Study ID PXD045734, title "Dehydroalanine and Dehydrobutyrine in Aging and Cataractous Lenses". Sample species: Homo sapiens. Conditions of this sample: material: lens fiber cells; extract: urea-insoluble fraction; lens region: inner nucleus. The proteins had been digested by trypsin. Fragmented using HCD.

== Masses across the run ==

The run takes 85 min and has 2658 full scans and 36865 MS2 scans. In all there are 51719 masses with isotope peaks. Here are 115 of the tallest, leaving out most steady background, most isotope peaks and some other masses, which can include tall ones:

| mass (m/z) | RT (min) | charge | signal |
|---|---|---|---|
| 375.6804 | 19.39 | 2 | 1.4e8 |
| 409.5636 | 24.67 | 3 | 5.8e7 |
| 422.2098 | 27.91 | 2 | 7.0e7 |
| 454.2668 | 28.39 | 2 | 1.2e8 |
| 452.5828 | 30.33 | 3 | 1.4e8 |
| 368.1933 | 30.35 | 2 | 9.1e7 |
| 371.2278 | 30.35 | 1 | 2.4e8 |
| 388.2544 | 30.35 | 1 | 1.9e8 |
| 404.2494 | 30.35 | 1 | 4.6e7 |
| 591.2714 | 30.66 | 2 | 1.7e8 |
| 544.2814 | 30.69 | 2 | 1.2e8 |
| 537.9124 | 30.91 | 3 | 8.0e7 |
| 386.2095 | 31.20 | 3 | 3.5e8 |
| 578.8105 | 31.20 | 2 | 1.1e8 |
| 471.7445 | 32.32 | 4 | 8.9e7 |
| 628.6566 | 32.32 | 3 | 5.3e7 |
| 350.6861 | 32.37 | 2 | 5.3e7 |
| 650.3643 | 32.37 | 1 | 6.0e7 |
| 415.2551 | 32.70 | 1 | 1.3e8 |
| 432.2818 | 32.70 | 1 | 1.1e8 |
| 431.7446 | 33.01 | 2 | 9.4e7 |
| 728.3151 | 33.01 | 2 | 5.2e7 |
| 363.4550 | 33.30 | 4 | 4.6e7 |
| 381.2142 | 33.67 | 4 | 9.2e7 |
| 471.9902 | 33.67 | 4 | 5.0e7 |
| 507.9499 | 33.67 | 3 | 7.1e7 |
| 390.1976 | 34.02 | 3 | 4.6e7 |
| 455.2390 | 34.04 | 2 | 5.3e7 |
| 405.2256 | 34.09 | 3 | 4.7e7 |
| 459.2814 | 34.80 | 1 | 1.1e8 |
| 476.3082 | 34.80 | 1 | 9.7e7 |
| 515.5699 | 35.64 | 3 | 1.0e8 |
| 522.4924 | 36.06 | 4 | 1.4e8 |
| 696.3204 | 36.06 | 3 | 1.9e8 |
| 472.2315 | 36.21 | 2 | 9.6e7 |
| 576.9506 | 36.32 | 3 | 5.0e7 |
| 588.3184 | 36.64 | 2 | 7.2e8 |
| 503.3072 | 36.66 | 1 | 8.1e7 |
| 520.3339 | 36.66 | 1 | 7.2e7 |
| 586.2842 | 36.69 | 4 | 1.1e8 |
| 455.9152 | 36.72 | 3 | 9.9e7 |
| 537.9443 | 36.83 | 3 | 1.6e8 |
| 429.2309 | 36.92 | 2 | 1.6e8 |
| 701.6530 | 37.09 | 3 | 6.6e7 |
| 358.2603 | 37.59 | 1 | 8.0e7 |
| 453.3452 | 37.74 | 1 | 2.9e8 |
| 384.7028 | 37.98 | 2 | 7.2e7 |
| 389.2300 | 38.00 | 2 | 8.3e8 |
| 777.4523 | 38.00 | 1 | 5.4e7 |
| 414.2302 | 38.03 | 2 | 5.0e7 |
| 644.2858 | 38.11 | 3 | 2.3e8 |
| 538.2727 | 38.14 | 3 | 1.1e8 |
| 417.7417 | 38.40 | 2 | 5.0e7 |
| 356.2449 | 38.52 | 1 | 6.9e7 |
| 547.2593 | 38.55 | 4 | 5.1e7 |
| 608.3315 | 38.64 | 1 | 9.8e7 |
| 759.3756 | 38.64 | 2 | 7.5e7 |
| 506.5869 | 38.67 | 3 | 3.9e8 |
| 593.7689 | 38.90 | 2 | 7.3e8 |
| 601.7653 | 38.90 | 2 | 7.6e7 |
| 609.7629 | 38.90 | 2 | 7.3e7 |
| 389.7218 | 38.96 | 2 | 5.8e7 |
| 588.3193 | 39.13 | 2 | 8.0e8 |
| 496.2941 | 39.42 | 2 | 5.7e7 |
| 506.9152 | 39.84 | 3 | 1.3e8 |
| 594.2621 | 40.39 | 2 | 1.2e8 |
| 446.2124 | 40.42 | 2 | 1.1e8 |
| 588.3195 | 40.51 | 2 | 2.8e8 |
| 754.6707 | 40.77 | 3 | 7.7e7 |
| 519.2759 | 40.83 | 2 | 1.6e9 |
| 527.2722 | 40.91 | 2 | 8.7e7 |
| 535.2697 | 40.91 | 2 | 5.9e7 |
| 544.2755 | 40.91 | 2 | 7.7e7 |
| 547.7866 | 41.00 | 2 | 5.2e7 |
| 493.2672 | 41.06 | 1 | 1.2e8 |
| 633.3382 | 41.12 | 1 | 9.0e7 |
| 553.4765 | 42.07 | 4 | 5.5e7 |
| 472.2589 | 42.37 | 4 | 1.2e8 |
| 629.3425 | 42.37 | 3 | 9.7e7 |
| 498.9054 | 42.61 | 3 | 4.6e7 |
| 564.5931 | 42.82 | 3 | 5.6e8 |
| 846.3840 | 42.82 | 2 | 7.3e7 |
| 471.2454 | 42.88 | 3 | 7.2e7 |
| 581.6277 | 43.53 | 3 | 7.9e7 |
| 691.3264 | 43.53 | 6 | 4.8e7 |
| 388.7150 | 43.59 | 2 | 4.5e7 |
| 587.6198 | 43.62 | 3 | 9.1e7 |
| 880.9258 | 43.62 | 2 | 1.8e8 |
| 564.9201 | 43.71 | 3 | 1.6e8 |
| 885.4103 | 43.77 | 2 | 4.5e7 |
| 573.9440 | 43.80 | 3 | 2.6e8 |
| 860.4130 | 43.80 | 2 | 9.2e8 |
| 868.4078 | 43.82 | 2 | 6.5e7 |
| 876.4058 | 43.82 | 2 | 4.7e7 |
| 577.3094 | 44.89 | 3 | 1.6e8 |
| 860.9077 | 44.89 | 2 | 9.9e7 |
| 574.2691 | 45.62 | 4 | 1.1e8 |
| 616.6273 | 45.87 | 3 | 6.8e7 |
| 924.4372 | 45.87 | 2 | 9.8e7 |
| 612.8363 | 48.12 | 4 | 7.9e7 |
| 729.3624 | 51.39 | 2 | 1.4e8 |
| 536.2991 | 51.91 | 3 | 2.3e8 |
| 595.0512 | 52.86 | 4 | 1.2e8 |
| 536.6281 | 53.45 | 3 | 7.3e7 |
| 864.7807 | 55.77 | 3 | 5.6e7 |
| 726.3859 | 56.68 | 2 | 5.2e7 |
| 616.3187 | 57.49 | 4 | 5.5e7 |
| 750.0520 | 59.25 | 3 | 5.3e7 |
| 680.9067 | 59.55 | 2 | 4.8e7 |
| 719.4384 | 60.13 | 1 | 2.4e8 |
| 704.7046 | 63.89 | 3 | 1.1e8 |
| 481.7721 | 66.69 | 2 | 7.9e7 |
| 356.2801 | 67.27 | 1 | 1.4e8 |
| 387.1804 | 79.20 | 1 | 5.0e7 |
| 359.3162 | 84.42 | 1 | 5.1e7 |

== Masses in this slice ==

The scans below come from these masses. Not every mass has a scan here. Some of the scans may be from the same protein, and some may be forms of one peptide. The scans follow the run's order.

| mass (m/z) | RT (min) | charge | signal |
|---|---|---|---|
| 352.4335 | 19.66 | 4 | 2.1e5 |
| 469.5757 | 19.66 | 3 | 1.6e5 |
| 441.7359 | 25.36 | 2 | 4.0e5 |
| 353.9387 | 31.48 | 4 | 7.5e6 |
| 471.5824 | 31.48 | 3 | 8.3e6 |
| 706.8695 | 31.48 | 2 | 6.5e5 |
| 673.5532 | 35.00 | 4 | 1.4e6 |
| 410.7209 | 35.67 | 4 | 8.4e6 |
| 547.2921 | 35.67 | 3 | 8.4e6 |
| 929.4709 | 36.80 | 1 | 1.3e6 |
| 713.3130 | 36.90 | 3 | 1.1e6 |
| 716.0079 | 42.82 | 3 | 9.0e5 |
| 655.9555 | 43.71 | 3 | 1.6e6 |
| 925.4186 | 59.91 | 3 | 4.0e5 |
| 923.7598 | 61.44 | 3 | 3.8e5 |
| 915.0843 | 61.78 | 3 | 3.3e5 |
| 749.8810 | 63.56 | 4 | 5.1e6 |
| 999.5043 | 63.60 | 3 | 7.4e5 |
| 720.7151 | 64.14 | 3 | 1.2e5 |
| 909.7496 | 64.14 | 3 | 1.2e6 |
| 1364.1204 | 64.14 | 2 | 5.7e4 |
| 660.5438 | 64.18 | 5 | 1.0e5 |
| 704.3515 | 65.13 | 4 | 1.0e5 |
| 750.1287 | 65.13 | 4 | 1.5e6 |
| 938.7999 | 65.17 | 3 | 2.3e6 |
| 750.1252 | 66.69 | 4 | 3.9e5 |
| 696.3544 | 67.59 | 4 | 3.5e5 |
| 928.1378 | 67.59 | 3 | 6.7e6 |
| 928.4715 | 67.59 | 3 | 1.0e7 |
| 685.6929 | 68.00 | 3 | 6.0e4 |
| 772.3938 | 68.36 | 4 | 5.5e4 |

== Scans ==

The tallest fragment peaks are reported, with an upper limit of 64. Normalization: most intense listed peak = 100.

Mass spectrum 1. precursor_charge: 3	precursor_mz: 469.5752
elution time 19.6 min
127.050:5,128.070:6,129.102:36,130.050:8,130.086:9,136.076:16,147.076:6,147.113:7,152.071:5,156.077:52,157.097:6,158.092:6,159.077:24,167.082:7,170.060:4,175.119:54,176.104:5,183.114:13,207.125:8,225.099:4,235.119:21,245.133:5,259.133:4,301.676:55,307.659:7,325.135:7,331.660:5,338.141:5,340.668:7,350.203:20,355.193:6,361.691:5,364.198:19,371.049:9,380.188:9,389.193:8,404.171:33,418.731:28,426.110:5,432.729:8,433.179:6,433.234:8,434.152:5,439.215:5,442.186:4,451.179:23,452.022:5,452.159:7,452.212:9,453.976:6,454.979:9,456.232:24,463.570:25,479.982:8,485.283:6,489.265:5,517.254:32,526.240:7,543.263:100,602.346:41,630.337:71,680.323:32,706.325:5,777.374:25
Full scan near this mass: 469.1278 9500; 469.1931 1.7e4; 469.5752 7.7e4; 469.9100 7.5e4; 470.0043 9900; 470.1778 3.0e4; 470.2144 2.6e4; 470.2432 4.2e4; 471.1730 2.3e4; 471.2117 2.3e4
Peptide call: SC[Carbamidomethyl]RLIPHSGSHR
Match confidence: 0.99
Peak assignments: y5 at 543.263, b5 at 630.337, y1 at 175.119, a5 at 602.346, b3 at 404.171, b4 at 517.254, y6 at 680.323, parent-H2O+++ at 463.570, y7 at 777.374, y4 at 456.232, PH internal at 235.119, b6++ at 364.198, y7-H2O++ at 380.188, PH-CO internal at 207.125, b7++ iso1 at 433.234, b7++ at 432.729, y7++ at 389.193, y6++ at 340.668, y5-NH3 at 526.240, b6-H2O++ at 355.193, y1-NH3 at 158.092, y6-H2O++ at 331.660, b4++ at 259.133, HS internal at 225.099

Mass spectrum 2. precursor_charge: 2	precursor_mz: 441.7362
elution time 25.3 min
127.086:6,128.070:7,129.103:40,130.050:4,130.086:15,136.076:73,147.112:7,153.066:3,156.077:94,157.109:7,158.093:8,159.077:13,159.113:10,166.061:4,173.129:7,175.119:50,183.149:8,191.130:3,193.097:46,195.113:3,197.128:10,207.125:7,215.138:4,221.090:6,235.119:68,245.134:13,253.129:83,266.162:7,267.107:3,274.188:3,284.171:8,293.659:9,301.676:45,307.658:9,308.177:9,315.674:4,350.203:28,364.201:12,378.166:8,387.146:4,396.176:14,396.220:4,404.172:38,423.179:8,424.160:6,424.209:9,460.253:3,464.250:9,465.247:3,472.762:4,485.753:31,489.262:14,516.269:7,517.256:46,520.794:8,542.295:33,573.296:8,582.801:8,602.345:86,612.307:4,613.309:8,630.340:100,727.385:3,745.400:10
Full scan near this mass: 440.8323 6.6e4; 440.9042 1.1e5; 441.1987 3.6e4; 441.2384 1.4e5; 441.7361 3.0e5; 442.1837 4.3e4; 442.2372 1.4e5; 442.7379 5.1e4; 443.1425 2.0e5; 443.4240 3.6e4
Relative to scan 1, this peptide measures about 524.25 Da lighter. Shared peaks include that scan's b3, b4, b5 and b6++. Moved by the same mass: scan 1's y6 to 156.077 (y1 here), y7 to 253.129 (y2 here).
Peptide call: SC[Carbamidomethyl]RLIPH
Match confidence: 0.75
Alternatives: SC[Carbamidomethyl]RIIPH - 0.10
Peak assignments (top candidate): b5 at 630.340, y1 at 156.077, a5 at 602.345, y2 at 253.129, y2-H2O at 235.119, b4 at 517.256, b3 at 404.172, a4 at 489.262, b6++ at 364.201, b5-NH3 at 613.309, b3-NH3 at 387.146, b5++ at 315.674

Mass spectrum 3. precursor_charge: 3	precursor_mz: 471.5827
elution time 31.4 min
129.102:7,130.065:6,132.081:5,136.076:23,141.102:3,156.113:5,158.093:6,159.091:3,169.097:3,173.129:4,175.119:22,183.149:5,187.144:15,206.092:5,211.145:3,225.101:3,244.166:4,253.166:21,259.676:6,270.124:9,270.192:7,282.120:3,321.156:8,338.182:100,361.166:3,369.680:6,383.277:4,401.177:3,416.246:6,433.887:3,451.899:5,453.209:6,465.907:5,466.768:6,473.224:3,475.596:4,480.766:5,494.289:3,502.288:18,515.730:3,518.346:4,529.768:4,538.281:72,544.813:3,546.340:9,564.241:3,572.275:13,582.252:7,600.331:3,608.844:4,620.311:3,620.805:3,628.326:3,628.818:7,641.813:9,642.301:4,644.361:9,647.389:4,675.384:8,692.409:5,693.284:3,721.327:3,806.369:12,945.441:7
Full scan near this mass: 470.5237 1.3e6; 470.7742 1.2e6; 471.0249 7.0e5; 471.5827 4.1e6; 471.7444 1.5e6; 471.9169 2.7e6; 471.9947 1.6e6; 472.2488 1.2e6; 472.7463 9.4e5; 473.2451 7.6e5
Peptide call: IRLYEREDYR
Match confidence: 0.99
Peak assignments: y2 at 338.182, b8++ at 538.281, imm Y at 136.076, y1 at 175.119, b2-NH3 at 253.166, y8++ at 572.275, y9-NH3++ at 641.813, b4 at 546.340, y2-NH3 at 321.156, b5 at 675.384, b2 at 270.192, y4 at 582.252, y1-NH3 at 158.093, y3 at 453.209, y5++ at 369.680, b6++ at 416.246, b7++ at 480.766, parent-NH3+++ at 465.907, a4 at 518.346, a5 at 647.389, b3 at 383.277, b8-NH3++ at 529.768, RED internal at 401.177, y5-NH3 at 721.327, y4-H2O at 564.241, y9+++ at 433.887, y7++ at 515.730, y5-NH3++ at 361.166

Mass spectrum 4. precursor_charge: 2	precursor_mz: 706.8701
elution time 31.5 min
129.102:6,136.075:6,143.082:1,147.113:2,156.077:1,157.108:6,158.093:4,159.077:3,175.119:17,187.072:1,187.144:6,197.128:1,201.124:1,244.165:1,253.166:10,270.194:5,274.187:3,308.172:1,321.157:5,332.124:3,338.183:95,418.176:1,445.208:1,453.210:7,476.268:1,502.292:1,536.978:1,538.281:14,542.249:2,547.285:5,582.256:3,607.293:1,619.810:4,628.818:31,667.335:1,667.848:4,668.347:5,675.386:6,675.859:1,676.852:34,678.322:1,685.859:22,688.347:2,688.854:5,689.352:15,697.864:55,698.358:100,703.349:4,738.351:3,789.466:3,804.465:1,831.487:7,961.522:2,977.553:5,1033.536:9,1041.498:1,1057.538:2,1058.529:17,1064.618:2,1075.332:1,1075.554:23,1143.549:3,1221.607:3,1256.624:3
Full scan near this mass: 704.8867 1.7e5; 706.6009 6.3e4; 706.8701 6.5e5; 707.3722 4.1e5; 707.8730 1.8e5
Same neutral mass as scan 3, in a different charge state and at about the same time. The peaks in common include scan 3's b2, b5, b8++, y1, y2, y3 and y4.
Peptide call: IRLYEREDYR
Match confidence: 0.99
Peak assignments: parent-NH3++ at 698.358, y2 at 338.183, parent-H2O++ at 697.864, b8 at 1075.554, b8-NH3 at 1058.529, y1 at 175.119, b8++ at 538.281, b2-NH3 at 253.166, y3 at 453.210, b6 at 831.487, b5 at 675.386, imm Y at 136.075, y1-H2O at 157.108, y2-NH3 at 321.157, b2 at 270.194, b9++ at 619.810, y1-NH3 at 158.093, b9-NH3 at 1221.607, y8 at 1143.549, y5 at 738.351, y4 at 582.256, b8-H2O at 1057.538

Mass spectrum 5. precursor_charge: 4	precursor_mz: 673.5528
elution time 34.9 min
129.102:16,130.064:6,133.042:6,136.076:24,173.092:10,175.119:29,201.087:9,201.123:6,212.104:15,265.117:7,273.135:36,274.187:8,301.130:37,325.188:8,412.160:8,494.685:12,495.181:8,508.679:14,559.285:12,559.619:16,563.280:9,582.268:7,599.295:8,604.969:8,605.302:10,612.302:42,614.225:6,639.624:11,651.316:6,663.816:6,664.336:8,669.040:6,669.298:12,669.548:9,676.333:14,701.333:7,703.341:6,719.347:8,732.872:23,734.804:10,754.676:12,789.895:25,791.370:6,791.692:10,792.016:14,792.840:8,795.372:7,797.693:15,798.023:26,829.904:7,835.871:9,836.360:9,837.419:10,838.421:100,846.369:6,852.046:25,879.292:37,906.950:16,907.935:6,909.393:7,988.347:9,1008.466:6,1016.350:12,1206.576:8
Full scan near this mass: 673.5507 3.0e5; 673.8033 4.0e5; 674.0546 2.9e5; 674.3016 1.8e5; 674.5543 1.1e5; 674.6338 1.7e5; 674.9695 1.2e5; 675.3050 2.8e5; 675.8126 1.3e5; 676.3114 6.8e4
Peptide call: HYEC[Carbamidomethyl]SSDHPNLQPYLSRC[Carbamidomethyl]NSAR
Match confidence: 0.99
Peak assignments: y14++ at 838.421, y10++ at 612.302, b2 at 301.130, b7 at 879.292, a2 at 273.135, y1 at 175.119, y20+++ iso1 at 798.023, y13++ at 789.895, y21+++ at 852.046, imm Y at 136.076, y12++ at 732.872, y14+++ iso1 at 559.619, y15++ at 906.950, y20+++ at 797.693, PN internal at 212.104, b8++ at 508.679, y11++ at 676.333, y14+++ at 559.285, b8 at 1016.350, parent-NH3++++ at 669.298, y19+++ at 754.676, b12++ at 734.804, y15+++ iso1 at 605.302, parent-NH3++++ iso1 at 669.548, b3-H2O at 412.160, y15+++ at 604.969, y10-NH3 at 1206.576, PNL internal at 325.188, y18+++ at 701.333, y14-NH3++ at 829.904, LS internal at 201.123, imm C(cam) at 133.042, b10++ at 614.225

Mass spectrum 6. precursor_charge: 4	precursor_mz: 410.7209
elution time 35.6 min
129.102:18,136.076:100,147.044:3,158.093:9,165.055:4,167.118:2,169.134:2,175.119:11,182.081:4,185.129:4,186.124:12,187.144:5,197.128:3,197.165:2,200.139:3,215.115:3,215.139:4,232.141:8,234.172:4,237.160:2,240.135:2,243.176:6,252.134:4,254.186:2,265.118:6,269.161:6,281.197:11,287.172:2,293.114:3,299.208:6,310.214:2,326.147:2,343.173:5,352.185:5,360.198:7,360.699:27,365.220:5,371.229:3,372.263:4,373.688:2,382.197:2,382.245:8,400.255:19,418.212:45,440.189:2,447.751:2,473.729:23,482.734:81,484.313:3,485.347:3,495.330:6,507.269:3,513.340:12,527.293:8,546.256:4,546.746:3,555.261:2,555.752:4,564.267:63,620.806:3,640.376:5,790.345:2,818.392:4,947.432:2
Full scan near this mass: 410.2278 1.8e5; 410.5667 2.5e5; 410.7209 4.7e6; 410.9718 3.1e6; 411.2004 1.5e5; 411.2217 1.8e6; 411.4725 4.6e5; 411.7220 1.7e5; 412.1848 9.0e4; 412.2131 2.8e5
Peptide call: GKITLYEDRGFQGR
Match confidence: 0.99
Peak assignments: imm Y at 136.076, y8++ at 482.734, y9++ at 564.267, y7++ at 418.212, y6++ at 360.699, y8-H2O++ at 473.729, b4 at 400.255, b5 at 513.340, b2 at 186.124, y1 at 175.119, b3-H2O at 281.197, y1-NH3 at 158.093, b4-H2O at 382.245, y2 at 232.141, y3 at 360.198, b5-H2O at 495.330, b3 at 299.208, YE-CO internal at 265.118, y6-NH3++ at 352.185, IT-CO internal at 187.144, y3-NH3 at 343.173, IT internal at 215.139, y7-NH3 at 818.392, y9-NH3++ at 555.752, a4 at 372.263, a5 at 485.347, y10++ at 620.806, y2-NH3 at 215.115, y4 at 507.269, IT-H2O internal at 197.128, YE internal at 293.114, y9-H2O++ at 555.261, y8-NH3 at 947.432

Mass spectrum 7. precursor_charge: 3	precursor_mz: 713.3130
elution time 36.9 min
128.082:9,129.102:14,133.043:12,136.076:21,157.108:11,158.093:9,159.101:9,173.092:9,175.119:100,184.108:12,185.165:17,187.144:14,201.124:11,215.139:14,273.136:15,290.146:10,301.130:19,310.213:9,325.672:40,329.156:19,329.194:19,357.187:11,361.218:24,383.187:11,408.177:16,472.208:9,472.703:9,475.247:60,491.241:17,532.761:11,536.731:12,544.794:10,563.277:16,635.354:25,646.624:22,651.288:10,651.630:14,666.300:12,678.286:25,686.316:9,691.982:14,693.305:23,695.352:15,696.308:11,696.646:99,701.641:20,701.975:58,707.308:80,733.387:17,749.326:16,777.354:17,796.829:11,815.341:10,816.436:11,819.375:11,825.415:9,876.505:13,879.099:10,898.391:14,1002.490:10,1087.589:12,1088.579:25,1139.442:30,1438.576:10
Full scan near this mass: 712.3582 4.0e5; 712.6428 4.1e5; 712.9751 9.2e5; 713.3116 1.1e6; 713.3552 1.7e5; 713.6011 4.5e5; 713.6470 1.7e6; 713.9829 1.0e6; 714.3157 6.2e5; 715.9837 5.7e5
Peptide call: RGDYADHQQ[Deamidated]WM[Oxidation]GLSDSVR
Match confidence: 0.45
Alternatives: RGDYADHQ[Deamidated]QWM[Oxidation]GLSDSVR - 0.35; RGDYADHQQWM[Oxidation]GLSDSVR isolated at M+1 - 0.05
Peak assignments (top candidate): y1 at 175.119, parent-H2O+++ at 707.308, b6 at 678.286, y3 at 361.218, imm Y at 136.076, b3 at 329.156, y7 at 733.387, b7++ at 408.177, y5 at 563.277, y5-H2O++ at 273.136, parent-CH4SO+++ at 691.982, b9++ at 536.731, y1-H2O at 157.108, b7 at 815.341, y1-NH3 at 158.093, b8++ at 472.208

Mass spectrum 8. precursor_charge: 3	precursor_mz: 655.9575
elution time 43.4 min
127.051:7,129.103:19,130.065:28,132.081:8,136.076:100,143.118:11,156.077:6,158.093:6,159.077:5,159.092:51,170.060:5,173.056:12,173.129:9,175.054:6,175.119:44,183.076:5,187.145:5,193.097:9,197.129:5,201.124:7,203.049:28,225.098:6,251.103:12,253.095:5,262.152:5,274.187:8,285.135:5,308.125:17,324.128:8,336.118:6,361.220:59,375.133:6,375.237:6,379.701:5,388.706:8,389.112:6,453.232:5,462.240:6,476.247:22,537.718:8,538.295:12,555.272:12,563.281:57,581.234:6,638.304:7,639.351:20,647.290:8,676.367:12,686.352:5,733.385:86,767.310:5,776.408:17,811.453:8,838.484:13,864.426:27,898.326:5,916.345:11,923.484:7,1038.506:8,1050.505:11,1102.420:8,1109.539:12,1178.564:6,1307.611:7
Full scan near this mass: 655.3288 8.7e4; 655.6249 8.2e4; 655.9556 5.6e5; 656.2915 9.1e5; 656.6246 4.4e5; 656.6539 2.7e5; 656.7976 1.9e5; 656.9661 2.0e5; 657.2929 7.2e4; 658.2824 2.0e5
Peptide call: GDYADHQ[Deamidated]QWMGLSDSVR
Match confidence: 0.85
Alternatives: GDYADHQQ[Deamidated]WMGLSDSVR - 0.15
Peak assignments (top candidate): imm Y at 136.076, y7 at 733.385, y3 at 361.220, y5 at 563.281, imm W at 159.092, y1 at 175.119, y8 at 864.426, y4 at 476.247, a3 at 308.125, b2 at 173.056, y6 at 676.367, y9 at 1050.505, b8 at 916.345, LS-CO internal at 173.129, b9 at 1102.420, y2 at 274.187, ADH internal at 324.128, LS internal at 201.124, y11 at 1307.611, DH-CO internal at 225.098, y1-NH3 at 158.093, b3 at 336.118, y10 at 1178.564, b8-H2O at 898.326, DH internal at 253.095

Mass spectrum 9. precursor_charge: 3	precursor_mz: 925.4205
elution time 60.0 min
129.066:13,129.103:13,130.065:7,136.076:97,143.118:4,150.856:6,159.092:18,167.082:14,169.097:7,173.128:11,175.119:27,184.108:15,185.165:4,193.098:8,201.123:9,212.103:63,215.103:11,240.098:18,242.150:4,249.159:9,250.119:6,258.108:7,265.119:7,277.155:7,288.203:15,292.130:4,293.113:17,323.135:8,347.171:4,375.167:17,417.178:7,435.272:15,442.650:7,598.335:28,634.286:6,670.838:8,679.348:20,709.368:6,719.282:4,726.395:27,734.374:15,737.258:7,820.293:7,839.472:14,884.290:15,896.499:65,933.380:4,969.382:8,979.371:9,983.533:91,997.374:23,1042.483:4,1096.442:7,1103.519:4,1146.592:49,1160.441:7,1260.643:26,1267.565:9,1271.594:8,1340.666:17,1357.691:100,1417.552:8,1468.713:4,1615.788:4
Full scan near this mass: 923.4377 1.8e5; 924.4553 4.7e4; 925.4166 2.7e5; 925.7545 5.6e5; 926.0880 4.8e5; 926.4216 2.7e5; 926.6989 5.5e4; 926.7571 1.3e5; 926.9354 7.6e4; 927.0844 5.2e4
Peptide call: VDSGC[Carbamidomethyl]W[Dioxidation]M[Oxidation]LYEQPNYSGLQYFLR
Match confidence: 0.85
Peak assignments: y11 at 1357.691, imm Y at 136.076, y8 at 983.533, y7 at 896.499, PN internal at 212.103, y9 at 1146.592, y4 at 598.335, y1 at 175.119, y5 at 726.395, y10 at 1260.643, b8 at 997.374, y11++ at 679.348, imm W at 159.092, EQ-H2O internal at 240.098, YE internal at 293.113, y11-NH3 at 1340.666, PNY internal at 375.167, b7 at 884.290, PN-CO internal at 184.108, y12-H2O++ at 734.374, y3 at 435.272, y2 at 288.203, y6 at 839.472, b2 at 215.103, b8-H2O at 979.371, LY-CO internal at 249.159, y11-NH3++ at 670.838, a8 at 969.382, b11 at 1417.552, YE-CO internal at 265.119, b9 at 1160.441, b6 at 737.258, LY internal at 277.155, b7-CH4SO at 820.293, b9-CH4SO at 1096.442, EQ internal at 258.108, y5-NH3 at 709.368, QY internal at 292.130, b8-CH4SO at 933.380, y12-NH3 at 1468.713, LQ internal at 242.150

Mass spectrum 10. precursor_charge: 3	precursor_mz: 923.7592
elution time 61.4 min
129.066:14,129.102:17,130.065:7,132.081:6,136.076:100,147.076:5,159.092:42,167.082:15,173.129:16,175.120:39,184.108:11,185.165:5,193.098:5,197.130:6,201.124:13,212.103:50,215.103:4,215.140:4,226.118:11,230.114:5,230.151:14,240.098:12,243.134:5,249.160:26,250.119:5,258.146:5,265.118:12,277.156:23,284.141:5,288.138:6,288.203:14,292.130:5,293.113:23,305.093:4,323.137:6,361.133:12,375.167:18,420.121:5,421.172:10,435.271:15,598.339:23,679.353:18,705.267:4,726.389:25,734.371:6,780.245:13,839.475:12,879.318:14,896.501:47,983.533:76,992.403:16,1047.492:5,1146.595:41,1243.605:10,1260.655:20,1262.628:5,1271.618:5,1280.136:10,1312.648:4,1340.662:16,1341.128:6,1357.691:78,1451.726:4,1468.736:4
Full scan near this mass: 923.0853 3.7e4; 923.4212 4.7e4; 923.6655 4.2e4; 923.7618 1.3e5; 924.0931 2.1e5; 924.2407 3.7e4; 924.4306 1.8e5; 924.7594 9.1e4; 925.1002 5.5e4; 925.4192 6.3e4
Peptide call: none found

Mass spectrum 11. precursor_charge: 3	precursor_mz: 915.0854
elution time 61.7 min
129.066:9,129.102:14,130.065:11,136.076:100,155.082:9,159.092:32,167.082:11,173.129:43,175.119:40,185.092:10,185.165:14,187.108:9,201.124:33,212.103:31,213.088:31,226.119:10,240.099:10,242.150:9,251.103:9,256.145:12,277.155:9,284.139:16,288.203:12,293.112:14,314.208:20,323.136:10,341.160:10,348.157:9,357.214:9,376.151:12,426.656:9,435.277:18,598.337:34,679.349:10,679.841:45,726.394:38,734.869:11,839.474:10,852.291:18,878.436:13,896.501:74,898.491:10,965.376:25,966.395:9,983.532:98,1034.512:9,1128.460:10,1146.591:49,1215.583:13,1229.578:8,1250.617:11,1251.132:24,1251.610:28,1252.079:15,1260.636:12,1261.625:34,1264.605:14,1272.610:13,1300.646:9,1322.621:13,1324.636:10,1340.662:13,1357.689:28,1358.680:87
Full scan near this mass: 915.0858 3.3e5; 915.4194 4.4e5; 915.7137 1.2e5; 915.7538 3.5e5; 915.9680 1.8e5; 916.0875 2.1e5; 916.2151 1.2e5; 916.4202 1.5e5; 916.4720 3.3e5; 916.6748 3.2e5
Against scan 9, the neutral mass is about 31.01 Da lighter. Shared peaks include that scan's y2, y3, y4, y5, y6, y7, y8 and y9.
Peptide call: VDSGC[Carbamidomethyl]WM[Oxidation]LYEQPN[Deamidated]YSGLQYFLR
Match confidence: 0.65
Alternatives: VDSGC[Carbamidomethyl]WM[Oxidation]LYEQPNYSGLQYFLR isolated at M+1 - 0.25; VDSGC[Carbamidomethyl]W[Oxidation]MLYEQPN[Deamidated]YSGLQYFLR - 0.05
Peak assignments (top candidate): imm Y at 136.076, y8 at 983.532, y11 at 1358.680, y7 at 896.501, y9 at 1146.591, y11++ at 679.841, y1 at 175.119, y5 at 726.394, y10 at 1261.625, y4 at 598.337, imm W at 159.092, PN[Deamidated] internal at 213.088, b8 at 965.376, y3 at 435.277, b7 at 852.291, YE internal at 293.112, y11-H2O at 1340.662, PN[Deamidated]Y internal at 376.151, y2 at 288.203, y12-H2O++ at 734.869, b9 at 1128.460, QP internal at 226.119, PN[Deamidated]-CO internal at 185.092, y6 at 839.474, YS internal at 251.103, LQ internal at 242.150, a2 at 187.108, LY internal at 277.155

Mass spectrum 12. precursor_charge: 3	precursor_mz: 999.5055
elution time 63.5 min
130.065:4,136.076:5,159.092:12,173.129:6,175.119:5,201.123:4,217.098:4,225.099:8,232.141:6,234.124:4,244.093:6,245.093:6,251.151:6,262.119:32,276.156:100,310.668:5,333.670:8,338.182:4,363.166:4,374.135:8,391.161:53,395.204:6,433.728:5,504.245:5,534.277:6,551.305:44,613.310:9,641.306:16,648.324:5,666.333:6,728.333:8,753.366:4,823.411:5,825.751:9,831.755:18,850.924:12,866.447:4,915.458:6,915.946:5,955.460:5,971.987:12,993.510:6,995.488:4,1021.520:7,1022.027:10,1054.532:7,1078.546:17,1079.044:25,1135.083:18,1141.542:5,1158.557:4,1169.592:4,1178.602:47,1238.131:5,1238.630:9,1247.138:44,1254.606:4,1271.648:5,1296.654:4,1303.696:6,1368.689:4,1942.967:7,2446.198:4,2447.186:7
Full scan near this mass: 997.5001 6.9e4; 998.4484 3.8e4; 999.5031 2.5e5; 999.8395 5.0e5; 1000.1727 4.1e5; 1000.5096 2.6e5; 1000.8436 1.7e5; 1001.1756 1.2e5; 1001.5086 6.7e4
Peptide call: FNEIHSLNVLEGSWVLYELSN[Deamidated]YRGR
Match confidence: 0.99
Peak assignments: y4++ at 276.156, b3 at 391.161, y20++ at 1178.602, y4 at 551.305, y21++ at 1247.138, b2 at 262.119, y18++ iso1 at 1079.044, y19++ at 1135.083, y18++ at 1078.546, b5 at 641.306, y16++ at 971.987, imm W at 159.092, y14++ at 850.924, y17++ iso1 at 1022.027, a5 at 613.310, y21-NH3++ at 1238.630, b3-NH3 at 374.135, b6 at 728.333, y5++ at 333.670, HS internal at 225.099, b9 at 1054.532, b21 iso1 at 2447.186, y17++ at 1021.520, y16 at 1942.967, NE internal at 244.093, IH internal at 251.151, parent-H2O+++ at 993.510, y5 at 666.333, y2 at 232.141, b2-NH3 at 245.093, y4-NH3 at 534.277, SL-CO internal at 173.129, imm Y at 136.076, b7-H2O at 823.411, y7++ at 433.728, y1 at 175.119, b4 at 504.245, y10 at 1271.648, y21-H2O++ at 1238.131, b8 at 955.460, y9-NH3 at 1141.542, IHS internal at 338.182, b21 at 2446.198, y20-H2O++ at 1169.592, y8 at 995.488, y6 at 753.366, a3 at 363.166, y10-NH3 at 1254.606, SL internal at 201.123, y7 at 866.447, b11 at 1296.654, a2 at 234.124, y9 at 1158.557

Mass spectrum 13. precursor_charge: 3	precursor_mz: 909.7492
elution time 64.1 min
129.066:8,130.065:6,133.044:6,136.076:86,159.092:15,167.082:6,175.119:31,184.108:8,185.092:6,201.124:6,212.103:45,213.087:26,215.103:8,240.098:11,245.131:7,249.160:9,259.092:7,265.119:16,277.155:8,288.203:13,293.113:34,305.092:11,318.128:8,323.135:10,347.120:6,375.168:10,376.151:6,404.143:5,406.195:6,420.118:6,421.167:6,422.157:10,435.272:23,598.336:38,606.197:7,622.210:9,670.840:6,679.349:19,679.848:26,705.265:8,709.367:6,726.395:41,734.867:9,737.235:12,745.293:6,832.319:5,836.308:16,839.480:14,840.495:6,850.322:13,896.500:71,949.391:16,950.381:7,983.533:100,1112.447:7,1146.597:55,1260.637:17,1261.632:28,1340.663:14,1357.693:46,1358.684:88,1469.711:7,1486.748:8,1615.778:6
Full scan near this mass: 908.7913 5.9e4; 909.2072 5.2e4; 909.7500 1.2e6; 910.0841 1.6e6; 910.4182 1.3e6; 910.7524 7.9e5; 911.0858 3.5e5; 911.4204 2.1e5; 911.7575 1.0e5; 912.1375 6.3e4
Against scan 9, the neutral mass is about 47.01 Da lighter. The peaks in common include scan 9's y5, y6, y7, y8, y9, y10, y11 and y11++.
Peptide call: VDSGC[Carbamidomethyl]WMLYEQ[Deamidated]PNYSGLQYFLR
Match confidence: 0.80
Alternatives: VDSGC[Carbamidomethyl]WMLYEQPN[Deamidated]YSGLQYFLR - 0.15
Peak assignments (top candidate): y8 at 983.533, imm Y at 136.076, y7 at 896.500, y9 at 1146.597, y11 at 1357.693, PN internal at 212.103, y5 at 726.395, y4 at 598.336, YE internal at 293.113, y1 at 175.119, y11++ iso1 at 679.848, y3 at 435.272, y11++ at 679.349, y10 at 1260.637, b7 at 836.308, b8 at 949.391, YE-CO internal at 265.119, imm W at 159.092, y6 at 839.480, y11-NH3 at 1340.663, y2 at 288.203, SGC[Carbamidomethyl] internal at 305.092, YEQ[Deamidated] internal at 422.157, PNY internal at 375.168, LY-CO internal at 249.160, y12-H2O++ at 734.867, b2 at 215.103, b6 at 705.265, y12 at 1486.748, LY internal at 277.155, PN-CO internal at 184.108, WM internal at 318.128, y12-NH3 at 1469.711, EQ[Deamidated] internal at 259.092, b9 at 1112.447, ML internal at 245.131, DSGC[Carbamidomethyl] internal at 420.118, y11-NH3++ at 670.840, y13 at 1615.778, LYE internal at 406.195, imm C(cam) at 133.044, C[Carbamidomethyl]W internal at 347.120, y5-NH3 at 709.367, YEQ[Deamidated]-H2O internal at 404.143

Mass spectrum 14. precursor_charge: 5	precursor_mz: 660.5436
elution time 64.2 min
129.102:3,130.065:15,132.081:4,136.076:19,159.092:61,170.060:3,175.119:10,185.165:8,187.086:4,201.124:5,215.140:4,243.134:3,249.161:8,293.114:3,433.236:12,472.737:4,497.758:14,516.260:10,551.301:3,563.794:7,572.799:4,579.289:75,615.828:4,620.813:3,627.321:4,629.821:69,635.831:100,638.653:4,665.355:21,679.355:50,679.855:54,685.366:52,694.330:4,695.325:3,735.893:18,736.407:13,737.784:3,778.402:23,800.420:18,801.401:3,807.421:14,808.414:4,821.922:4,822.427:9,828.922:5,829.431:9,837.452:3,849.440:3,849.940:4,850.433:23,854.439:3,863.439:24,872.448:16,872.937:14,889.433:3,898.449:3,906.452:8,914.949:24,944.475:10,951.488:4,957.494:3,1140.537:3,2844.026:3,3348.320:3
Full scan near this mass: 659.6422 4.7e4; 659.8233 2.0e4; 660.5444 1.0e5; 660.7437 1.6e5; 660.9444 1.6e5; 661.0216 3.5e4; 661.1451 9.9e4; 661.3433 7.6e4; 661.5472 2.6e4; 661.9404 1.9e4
Peptide call: FRFNEIHSLNVLEGSWVLYELSNYRGR
Match confidence: 0.99
Peak assignments: y10++ at 635.831, y9++ at 579.289, b10++ at 629.821, imm W at 159.092, b11++ iso1 at 679.855, y11++ at 685.366, b11++ at 679.355, y15++ at 914.949, b15-H2O++ at 863.439, y12++ at 778.402, y14++ at 850.433, y5 at 665.355, imm Y at 136.076, b12++ at 735.893, b13++ at 800.420, b15++ at 872.448, b6 at 807.421, y8++ at 497.758, y7++ at 433.236, y1 at 175.119, b7 at 944.475, b8++ at 516.260, b14++ iso1 at 829.431, b9-H2O++ at 563.794, b14++ at 828.922, SL internal at 201.124, y10-NH3++ at 627.321, y13++ at 821.922, b5 at 694.330, b9++ at 572.799, EI-CO internal at 215.140, b7++ at 472.737, EI internal at 243.134, y4 at 551.301, YE internal at 293.114, b10-H2O++ at 620.813, y9-NH3 at 1140.537

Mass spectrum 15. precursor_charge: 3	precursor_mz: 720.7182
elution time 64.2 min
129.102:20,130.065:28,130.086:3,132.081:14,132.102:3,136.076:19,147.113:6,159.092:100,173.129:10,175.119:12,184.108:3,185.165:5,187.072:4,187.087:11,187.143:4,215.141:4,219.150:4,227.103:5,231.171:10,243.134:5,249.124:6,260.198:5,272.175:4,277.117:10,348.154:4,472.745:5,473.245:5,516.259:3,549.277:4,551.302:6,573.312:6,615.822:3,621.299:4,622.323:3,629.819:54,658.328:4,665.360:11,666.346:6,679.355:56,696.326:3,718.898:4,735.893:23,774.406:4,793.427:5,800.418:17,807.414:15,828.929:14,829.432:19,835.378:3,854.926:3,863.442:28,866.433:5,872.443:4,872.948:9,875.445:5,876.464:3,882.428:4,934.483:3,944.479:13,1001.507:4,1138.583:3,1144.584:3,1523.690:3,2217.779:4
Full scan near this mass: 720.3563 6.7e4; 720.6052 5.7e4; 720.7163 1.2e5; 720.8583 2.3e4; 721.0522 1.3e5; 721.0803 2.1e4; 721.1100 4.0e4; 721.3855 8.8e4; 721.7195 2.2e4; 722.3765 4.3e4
Against scan 14, this peptide measures about 1138.55 Da lighter. The peaks in common include that scan's b7++, b8++, b10++, b11++, b12++, b13++, b14++ and b15++.
Peptide call: FRFNEIHSLNVLEGSWVL
Match confidence: 0.99
Peak assignments: imm W at 159.092, b11++ at 679.355, b10++ at 629.819, b15-H2O++ at 863.442, b12++ at 735.893, b14++ iso1 at 829.432, b13++ at 800.418, b6 at 807.414, b14++ at 828.929, b7 at 944.479, y2 at 231.171, b7++ iso1 at 473.245, EI internal at 243.134, b7++ at 472.745, b15++ at 872.443, EI-CO internal at 215.141, EG internal at 187.072, b9 at 1144.584, b8++ at 516.259, y1 at 132.102

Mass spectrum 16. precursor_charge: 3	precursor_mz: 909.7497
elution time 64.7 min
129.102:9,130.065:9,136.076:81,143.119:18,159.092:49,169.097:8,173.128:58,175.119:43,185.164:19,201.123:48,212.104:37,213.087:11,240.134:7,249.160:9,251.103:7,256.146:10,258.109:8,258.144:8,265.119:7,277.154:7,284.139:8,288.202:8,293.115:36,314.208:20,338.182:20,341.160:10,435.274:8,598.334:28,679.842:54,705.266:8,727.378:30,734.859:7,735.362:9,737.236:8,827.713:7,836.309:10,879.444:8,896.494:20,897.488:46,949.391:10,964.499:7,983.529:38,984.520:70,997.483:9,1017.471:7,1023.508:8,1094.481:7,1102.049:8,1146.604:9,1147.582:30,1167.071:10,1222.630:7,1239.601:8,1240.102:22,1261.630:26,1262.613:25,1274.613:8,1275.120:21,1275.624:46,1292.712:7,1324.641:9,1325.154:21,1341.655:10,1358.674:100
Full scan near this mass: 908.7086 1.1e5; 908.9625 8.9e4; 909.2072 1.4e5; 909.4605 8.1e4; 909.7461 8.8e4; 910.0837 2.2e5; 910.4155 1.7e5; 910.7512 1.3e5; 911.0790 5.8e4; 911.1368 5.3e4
Compared with scan 9, the neutral mass is about 47.01 Da lighter. Recurring here: scan 9's y1, y2, y3 and y4.
Peptide call: VDSGC[Carbamidomethyl]WMLYEQPNYSGLQ[Deamidated]YFLR
Match confidence: 0.99
Peak assignments: y11 at 1358.674, imm Y at 136.076, y8 at 984.520, y11++ at 679.842, imm W at 159.092, y7 at 897.488, y1 at 175.119, PN internal at 212.104, YE internal at 293.115, y5 at 727.378, y9 at 1147.582, y4 at 598.334, y10 at 1261.630, b7 at 836.309, y11-NH3 at 1341.655, b8 at 949.391, y12-NH3++ at 735.362, LY-CO internal at 249.160, y3 at 435.274, SGL internal at 258.144, EQ internal at 258.109, b6 at 705.266, y2 at 288.202, YE-CO internal at 265.119, LY internal at 277.154, SGL-H2O internal at 240.134, YS internal at 251.103, y12-H2O++ at 734.859

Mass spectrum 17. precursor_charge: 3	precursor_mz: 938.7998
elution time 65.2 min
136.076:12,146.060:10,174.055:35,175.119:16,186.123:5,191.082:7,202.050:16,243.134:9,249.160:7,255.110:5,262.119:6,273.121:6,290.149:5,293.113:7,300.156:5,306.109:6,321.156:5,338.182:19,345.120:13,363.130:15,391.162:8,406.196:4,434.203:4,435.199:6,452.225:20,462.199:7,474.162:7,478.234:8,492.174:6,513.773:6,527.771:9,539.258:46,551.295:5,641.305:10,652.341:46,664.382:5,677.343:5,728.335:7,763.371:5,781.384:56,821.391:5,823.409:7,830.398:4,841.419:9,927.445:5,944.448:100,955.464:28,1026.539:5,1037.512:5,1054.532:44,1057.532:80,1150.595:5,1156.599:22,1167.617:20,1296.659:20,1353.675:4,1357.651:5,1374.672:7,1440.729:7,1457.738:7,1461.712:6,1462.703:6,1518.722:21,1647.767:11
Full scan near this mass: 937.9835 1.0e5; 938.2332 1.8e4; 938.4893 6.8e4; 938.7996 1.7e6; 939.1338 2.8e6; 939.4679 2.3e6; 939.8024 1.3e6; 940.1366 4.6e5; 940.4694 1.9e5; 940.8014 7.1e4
Relative to scan 12, this peptide measures about 182.12 Da lighter. The peaks in common include that scan's b2, b3, b5, b6, b8, b9, b11 and y1.
Peptide call: FNEIHSLNVLEGSW[Dioxidation]VLYELSNYR
Match confidence: 0.90
Peak assignments: y7 at 944.448, y8 at 1057.532, y6 at 781.384, y4 at 539.258, y5 at 652.341, b9 at 1054.532, b8 at 955.464, y9 at 1156.599, y12 at 1518.722, y3 at 452.225, b10 at 1167.617, b11 at 1296.659, y2 at 338.182, y1 at 175.119, GSW[Dioxidation] internal at 363.130, GSW[Dioxidation]-H2O internal at 345.120, imm Y at 136.076, y13 at 1647.767, b5 at 641.305, EI internal at 243.134, b7 at 841.419, b9++ at 527.771, b3 at 391.162, b8++ at 478.234, y10 at 1374.672, YE internal at 293.113, b7-H2O at 823.409, GSW[Dioxidation]V internal at 462.199, b6 at 728.335, b2 at 262.119, SW[Dioxidation] internal at 306.109, y11 iso1 at 1462.703, y11 at 1461.712, y3-NH3 at 435.199, EGSW[Dioxidation] internal at 492.174, LEG internal at 300.156, a9 at 1026.539, b12++ at 677.343, b9-NH3 at 1037.512, b5++ at 321.156, y10-NH3 at 1357.651, y6-H2O at 763.371, b10-NH3 at 1150.595, LYE internal at 406.196, b12 at 1353.675

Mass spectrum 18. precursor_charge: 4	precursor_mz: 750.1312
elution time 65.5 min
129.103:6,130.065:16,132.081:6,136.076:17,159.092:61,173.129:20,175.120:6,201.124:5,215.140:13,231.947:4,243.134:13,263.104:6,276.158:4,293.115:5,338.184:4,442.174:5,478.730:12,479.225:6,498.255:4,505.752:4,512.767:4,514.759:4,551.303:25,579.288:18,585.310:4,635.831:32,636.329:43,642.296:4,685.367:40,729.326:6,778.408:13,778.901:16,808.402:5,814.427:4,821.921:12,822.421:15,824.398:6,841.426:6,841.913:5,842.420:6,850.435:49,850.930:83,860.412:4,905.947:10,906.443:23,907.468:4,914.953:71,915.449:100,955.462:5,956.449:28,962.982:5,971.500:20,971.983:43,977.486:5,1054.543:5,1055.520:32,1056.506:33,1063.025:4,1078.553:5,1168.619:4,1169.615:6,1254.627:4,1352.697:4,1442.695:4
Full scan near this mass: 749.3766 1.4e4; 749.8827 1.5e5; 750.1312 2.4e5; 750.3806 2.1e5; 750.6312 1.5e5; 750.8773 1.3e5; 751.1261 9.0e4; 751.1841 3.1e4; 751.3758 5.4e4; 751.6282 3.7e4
Peptide call: FN[Deamidated]EIHSLNVLEGSWVLYELSNYRGR isolated at M+1
Match confidence: 0.90
Peak assignments: y15++ iso1 at 915.449, y14++ iso1 at 850.930, y15++ at 914.953, imm W at 159.092, y14++ at 850.435, y10++ iso1 at 636.329, y11++ at 685.367, y10++ at 635.831, b9 at 1055.520, b8 at 956.449, y4 at 551.303, y15-NH3++ at 906.443, SL-CO internal at 173.129, y16++ at 971.500, y9++ at 579.288, imm Y at 136.076, y13++ iso1 at 822.421, EI-CO internal at 215.140, EI internal at 243.134, y12++ at 778.408, y13++ at 821.921, b8++ at 478.730, y15-H2O++ at 905.947, b6 at 729.326, y1 at 175.120, b7 at 842.420, y20-NH3++ at 1169.615, b2 at 263.104, b7-H2O at 824.398, y14-H2O++ at 841.426, y8-NH3 at 977.486, y14-NH3++ at 841.913, y16-NH3++ at 962.982, SL internal at 201.124, YE internal at 293.115, b10 at 1168.619, y11-NH3 at 1352.697, b5 at 642.296, IHS internal at 338.184, y4++ at 276.158

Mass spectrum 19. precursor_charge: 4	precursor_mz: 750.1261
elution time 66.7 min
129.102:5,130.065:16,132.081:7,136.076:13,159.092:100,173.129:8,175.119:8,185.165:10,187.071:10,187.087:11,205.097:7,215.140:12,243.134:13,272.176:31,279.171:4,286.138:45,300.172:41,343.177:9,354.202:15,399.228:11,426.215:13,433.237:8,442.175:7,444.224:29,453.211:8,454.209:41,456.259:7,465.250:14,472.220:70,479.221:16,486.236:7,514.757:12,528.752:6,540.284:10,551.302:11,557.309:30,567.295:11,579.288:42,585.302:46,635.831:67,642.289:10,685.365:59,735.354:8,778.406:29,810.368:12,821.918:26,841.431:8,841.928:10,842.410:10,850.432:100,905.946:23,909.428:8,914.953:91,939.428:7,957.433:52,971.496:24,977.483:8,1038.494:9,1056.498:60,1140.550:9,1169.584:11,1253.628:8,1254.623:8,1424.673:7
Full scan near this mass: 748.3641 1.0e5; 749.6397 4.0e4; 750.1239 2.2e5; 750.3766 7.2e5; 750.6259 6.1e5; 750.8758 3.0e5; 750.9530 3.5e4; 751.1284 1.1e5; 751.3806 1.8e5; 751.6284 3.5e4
Against scan 12, the neutral mass is about 0.98 Da heavier. The peaks in common include that scan's y1 and y4. Moved by the same mass: scan 12's b5 to 642.289.
Peptide call: FN[Deamidated]EIHSLN[Deamidated]VLEGSWVLYELSNYRGR
Match confidence: 0.95
Peak assignments: y14++ at 850.432, imm W at 159.092, y15++ at 914.953, y10++ at 635.831, b9 at 1056.498, y11++ at 685.365, b8 at 957.433, y9++ at 579.288, y12++ at 778.406, y13++ at 821.918, y16++ at 971.496, y15-H2O++ at 905.946, b8++ at 479.221, imm Y at 136.076, EI internal at 243.134, EI-CO internal at 215.140, y4 at 551.302, b10 at 1169.584, y14+++ at 567.295, EG internal at 187.071, b5 at 642.289, y14-H2O++ iso1 at 841.928, b7 at 842.410, b9-H2O at 1038.494, y9-NH3 at 1140.550, HSLN[Deamidated] internal at 453.211, y1 at 175.119, y10-NH3 iso1 at 1254.623, y7++ at 433.237, y14-H2O++ at 841.431, y10-NH3 at 1253.628, y8-NH3 at 977.483, y6-NH3 at 735.354, b13-H2O at 1424.673, b8-H2O at 939.428, b9++ at 528.752

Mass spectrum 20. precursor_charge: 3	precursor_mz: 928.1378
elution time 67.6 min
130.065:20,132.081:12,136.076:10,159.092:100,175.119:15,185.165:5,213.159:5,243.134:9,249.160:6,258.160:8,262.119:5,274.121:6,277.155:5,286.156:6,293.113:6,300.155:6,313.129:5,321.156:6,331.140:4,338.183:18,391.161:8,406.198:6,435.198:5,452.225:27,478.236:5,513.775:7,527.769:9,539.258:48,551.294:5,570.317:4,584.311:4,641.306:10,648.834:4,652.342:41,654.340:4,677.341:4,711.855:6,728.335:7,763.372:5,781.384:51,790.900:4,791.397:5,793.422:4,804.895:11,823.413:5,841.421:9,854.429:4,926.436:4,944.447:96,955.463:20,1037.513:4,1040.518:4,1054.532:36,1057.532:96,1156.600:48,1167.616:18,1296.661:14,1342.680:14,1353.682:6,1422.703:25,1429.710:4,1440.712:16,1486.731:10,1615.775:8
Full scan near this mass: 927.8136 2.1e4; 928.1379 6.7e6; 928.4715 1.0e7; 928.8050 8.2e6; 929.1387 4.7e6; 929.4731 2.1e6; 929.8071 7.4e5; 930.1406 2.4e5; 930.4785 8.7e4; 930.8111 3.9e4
Against scan 17, this peptide measures about 31.99 Da lighter. Shared peaks include that scan's y2, y3, y4, y5, y6, y7, y8 and y9. Shifted by that mass: scan 17's y10 to 1342.680, y11 to 1429.710, y12 to 1486.731, y13 to 1615.775.
Peptide call: FNEIHSLNVLEGSWVLYELSNYR
Match confidence: 0.99
Peak assignments: imm W at 159.092, y8 at 1057.532, y7 at 944.447, y6 at 781.384, y9 at 1156.600, y4 at 539.258, y5 at 652.342, b9 at 1054.532, y3 at 452.225, b13-H2O at 1422.703, b8 at 955.463, y2 at 338.183, b10 at 1167.616, b13 at 1440.712, y1 at 175.119, y10 at 1342.680, b11 at 1296.661, b14-H2O++ at 804.895, imm Y at 136.076, y12 at 1486.731, b5 at 641.306, EI internal at 243.134, b9++ at 527.769, b7 at 841.421, WV-CO internal at 258.160, b3 at 391.161, y13 at 1615.775, b6 at 728.335, b12 at 1353.682, b13-H2O++ at 711.855, YE internal at 293.113, SW internal at 274.121, WV internal at 286.156, b5++ at 321.156, LY-CO internal at 249.160, LYE internal at 406.198, LEG internal at 300.155, VL internal at 213.159, b2 at 262.119, GSW-H2O internal at 313.129, LY internal at 277.155, y6-H2O at 763.372, y3-NH3 at 435.198, b8++ at 478.236, VL-CO internal at 185.165, b7-H2O at 823.413, b15-H2O++ at 854.429, b10++ at 584.311, b9-NH3 at 1037.513, b11++ at 648.834, y11 at 1429.710, b12++ at 677.341, y7-H2O at 926.436, GSW internal at 331.140

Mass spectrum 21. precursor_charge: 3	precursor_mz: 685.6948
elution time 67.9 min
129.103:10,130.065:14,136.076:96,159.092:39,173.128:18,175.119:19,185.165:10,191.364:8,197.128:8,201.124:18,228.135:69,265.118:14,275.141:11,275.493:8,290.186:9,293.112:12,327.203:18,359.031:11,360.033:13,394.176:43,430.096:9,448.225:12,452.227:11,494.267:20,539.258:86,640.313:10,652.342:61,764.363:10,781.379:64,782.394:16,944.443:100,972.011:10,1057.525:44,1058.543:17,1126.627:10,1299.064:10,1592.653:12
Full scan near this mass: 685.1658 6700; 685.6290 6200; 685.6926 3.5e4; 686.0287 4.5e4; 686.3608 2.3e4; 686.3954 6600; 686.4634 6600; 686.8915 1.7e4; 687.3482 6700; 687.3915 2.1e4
Against scan 20, this peptide measures about 727.33 Da lighter. Shared peaks include scan 20's y1, y3, y4, y5, y6, y7 and y8. Moved by the same mass: that scan's b8 to 228.135 (b2 here), b9 to 327.203 (b3 here).
Peptide call: LNVLEGSWVLYELSNYR
Match confidence: 0.99
Peak assignments: y7 at 944.443, imm Y at 136.076, y4 at 539.258, b2 at 228.135, y6 at 781.379, y5 at 652.342, y8 at 1057.525, imm W at 159.092, y1 at 175.119, LS-CO internal at 173.128, b3 at 327.203, LS internal at 201.124, YE-CO internal at 265.118, YE internal at 293.112, y3 at 452.227, y6-NH3 at 764.363

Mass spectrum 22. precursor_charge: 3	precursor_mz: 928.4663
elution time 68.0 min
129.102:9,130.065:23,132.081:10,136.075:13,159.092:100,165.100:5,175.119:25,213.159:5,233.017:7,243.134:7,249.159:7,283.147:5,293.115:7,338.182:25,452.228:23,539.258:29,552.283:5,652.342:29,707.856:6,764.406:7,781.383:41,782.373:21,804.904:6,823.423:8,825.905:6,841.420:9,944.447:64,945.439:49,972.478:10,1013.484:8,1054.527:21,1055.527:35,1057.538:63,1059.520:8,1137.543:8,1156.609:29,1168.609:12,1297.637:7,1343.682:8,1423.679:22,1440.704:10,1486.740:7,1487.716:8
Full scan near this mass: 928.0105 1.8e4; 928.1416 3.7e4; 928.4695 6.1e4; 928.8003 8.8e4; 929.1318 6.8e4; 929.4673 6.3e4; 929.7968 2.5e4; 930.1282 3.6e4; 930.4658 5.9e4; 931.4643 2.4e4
Compared with scan 20, this peptide measures about 0.99 Da heavier. The peaks in common include that scan's y3, y4, y5, y6, y7, y8, y9 and y12. Moved by the same mass: that scan's b9 to 1055.527, b10 to 1168.609, b11 to 1297.637.
Peptide call: FNEIHSLN[Deamidated]VLEGSWVLYELSNYR
Match confidence: 0.85
Alternatives: FN[Deamidated]EIHSLNVLEGSWVLYELSNYR - 0.05
Peak assignments (top candidate): imm W at 159.092, y7 at 944.447, y8 at 1057.538, y6 at 781.383, b9 at 1055.527, y9 at 1156.609, y5 at 652.342, y4 at 539.258, y1 at 175.119, y2 at 338.182, y3 at 452.228, b13-H2O at 1423.679, imm Y at 136.075, b10 at 1168.609, b7 at 841.420, b7-H2O at 823.423, y12 at 1486.740, b11 at 1297.637, EI internal at 243.134, YE internal at 293.115, VL internal at 213.159

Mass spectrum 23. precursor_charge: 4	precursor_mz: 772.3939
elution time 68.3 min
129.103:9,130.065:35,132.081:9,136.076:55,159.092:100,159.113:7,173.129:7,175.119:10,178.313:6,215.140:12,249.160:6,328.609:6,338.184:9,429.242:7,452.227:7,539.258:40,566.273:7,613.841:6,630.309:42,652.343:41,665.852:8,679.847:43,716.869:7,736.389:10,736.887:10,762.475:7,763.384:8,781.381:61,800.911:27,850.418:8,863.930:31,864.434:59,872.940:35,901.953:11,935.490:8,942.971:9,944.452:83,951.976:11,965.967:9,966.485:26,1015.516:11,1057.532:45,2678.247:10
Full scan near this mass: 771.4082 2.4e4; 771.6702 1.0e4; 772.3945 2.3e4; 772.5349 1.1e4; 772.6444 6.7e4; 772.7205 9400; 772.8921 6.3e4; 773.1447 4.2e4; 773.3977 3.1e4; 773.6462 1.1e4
Relative to scan 22, the neutral mass is about 303.17 Da heavier. Recurring here: that scan's y1, y2, y3, y4, y5, y6, y7 and y8.
Peptide call: FRFN[Deamidated]EIHSLNVLEGSWVLYELSNYR
Match confidence: 0.80
Alternatives: FRFNEIHSLN[Deamidated]VLEGSWVLYELSNYR - 0.05
Peak assignments (top candidate): imm W at 159.092, y7 at 944.452, y6 at 781.381, b15-NH3++ at 864.434, imm Y at 136.076, y8 at 1057.532, b11++ at 679.847, b10++ at 630.309, y5 at 652.343, y4 at 539.258, b15++ at 872.940, b15-H2O++ at 863.930, b13++ at 800.911, b17++ at 1015.516, y1 at 175.119, b12++ iso1 at 736.887, b12++ at 736.389, y2 at 338.184, y3 at 452.227, b4 at 566.273

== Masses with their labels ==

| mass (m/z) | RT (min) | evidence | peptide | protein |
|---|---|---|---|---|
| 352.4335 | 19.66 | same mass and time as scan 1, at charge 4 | SC[Carbamidomethyl]RLIPHSGSHR | CRYGD |
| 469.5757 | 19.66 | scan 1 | SC[Carbamidomethyl]RLIPHSGSHR | CRYGD |
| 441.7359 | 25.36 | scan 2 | SC[Carbamidomethyl]RLIPH (uncertain) | CRYGD (or a close relative), if the peptide is right |
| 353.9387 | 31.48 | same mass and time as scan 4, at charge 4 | IRLYEREDYR | CRYGD |
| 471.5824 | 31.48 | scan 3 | IRLYEREDYR | CRYGD |
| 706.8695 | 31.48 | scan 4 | IRLYEREDYR | CRYGD |
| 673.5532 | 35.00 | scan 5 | HYEC[Carbamidomethyl]SSDHPNLQPYLSRC[Carbamidomethyl]NSAR | CRYGD |
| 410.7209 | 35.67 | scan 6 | GKITLYEDRGFQGR | CRYGD |
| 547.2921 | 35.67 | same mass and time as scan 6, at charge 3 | GKITLYEDRGFQGR | CRYGD |
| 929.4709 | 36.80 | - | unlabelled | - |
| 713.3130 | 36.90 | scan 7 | RGDYADHQQ[Deamidated]WM[Oxidation]GLSDSVR (modification uncertain) | CRYGD |
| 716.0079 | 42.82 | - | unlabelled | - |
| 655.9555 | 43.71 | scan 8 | GDYADHQ[Deamidated]QWMGLSDSVR (site uncertain) | CRYGD |
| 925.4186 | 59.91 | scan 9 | VDSGC[Carbamidomethyl]W[Dioxidation]M[Oxidation]LYEQPNYSGLQYFLR | CRYGD |
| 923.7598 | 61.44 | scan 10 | unlabelled | - |
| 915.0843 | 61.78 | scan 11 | VDSGC[Carbamidomethyl]WM[Oxidation]LYEQPN[Deamidated]YSGLQYFLR (modification uncertain) | CRYGD |
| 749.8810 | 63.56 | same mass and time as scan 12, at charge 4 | FNEIHSLNVLEGSWVLYELSN[Deamidated]YRGR | CRYGD |
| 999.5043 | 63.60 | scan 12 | FNEIHSLNVLEGSWVLYELSN[Deamidated]YRGR | CRYGD |
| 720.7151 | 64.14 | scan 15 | FRFNEIHSLNVLEGSWVL | CRYGD |
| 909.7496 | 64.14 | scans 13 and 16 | VDSGC[Carbamidomethyl]WMLYEQPNYSGLQ[Deamidated]YFLR | CRYGD |
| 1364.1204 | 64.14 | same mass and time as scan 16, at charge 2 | VDSGC[Carbamidomethyl]WMLYEQPNYSGLQ[Deamidated]YFLR | CRYGD |
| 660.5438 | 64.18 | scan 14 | FRFNEIHSLNVLEGSWVLYELSNYRGR | CRYGD |
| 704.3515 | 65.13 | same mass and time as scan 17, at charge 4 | FNEIHSLNVLEGSW[Dioxidation]VLYELSNYR | CRYGD |
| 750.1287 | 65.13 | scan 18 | FN[Deamidated]EIHSLNVLEGSWVLYELSNYRGR isolated at M+1 | CRYGD |
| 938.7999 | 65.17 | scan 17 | FNEIHSLNVLEGSW[Dioxidation]VLYELSNYR | CRYGD |
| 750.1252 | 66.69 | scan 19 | FN[Deamidated]EIHSLN[Deamidated]VLEGSWVLYELSNYRGR | CRYGD |
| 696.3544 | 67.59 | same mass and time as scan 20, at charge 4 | FNEIHSLNVLEGSWVLYELSNYR | CRYGD |
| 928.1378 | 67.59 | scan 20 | FNEIHSLNVLEGSWVLYELSNYR | CRYGD |
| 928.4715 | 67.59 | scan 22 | FNEIHSLN[Deamidated]VLEGSWVLYELSNYR (site uncertain) | CRYGD |
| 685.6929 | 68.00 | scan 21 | LNVLEGSWVLYELSNYR | CRYGD |
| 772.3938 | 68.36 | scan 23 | FRFN[Deamidated]EIHSLNVLEGSWVLYELSNYR (site uncertain) | CRYGD |

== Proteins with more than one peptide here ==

- Scans 1, 3, 4, 5, 6, 7, 8, 9, 11, 12, 13, 14, 15, 16, 17, 18, 19, 20, 21, 22 and 23: 13 peptides of Gamma-crystallin D (CRYGD, P07320). These scans cover residues 2-99 and 116-142 of its 174 residues. Scan 2 may belong here too.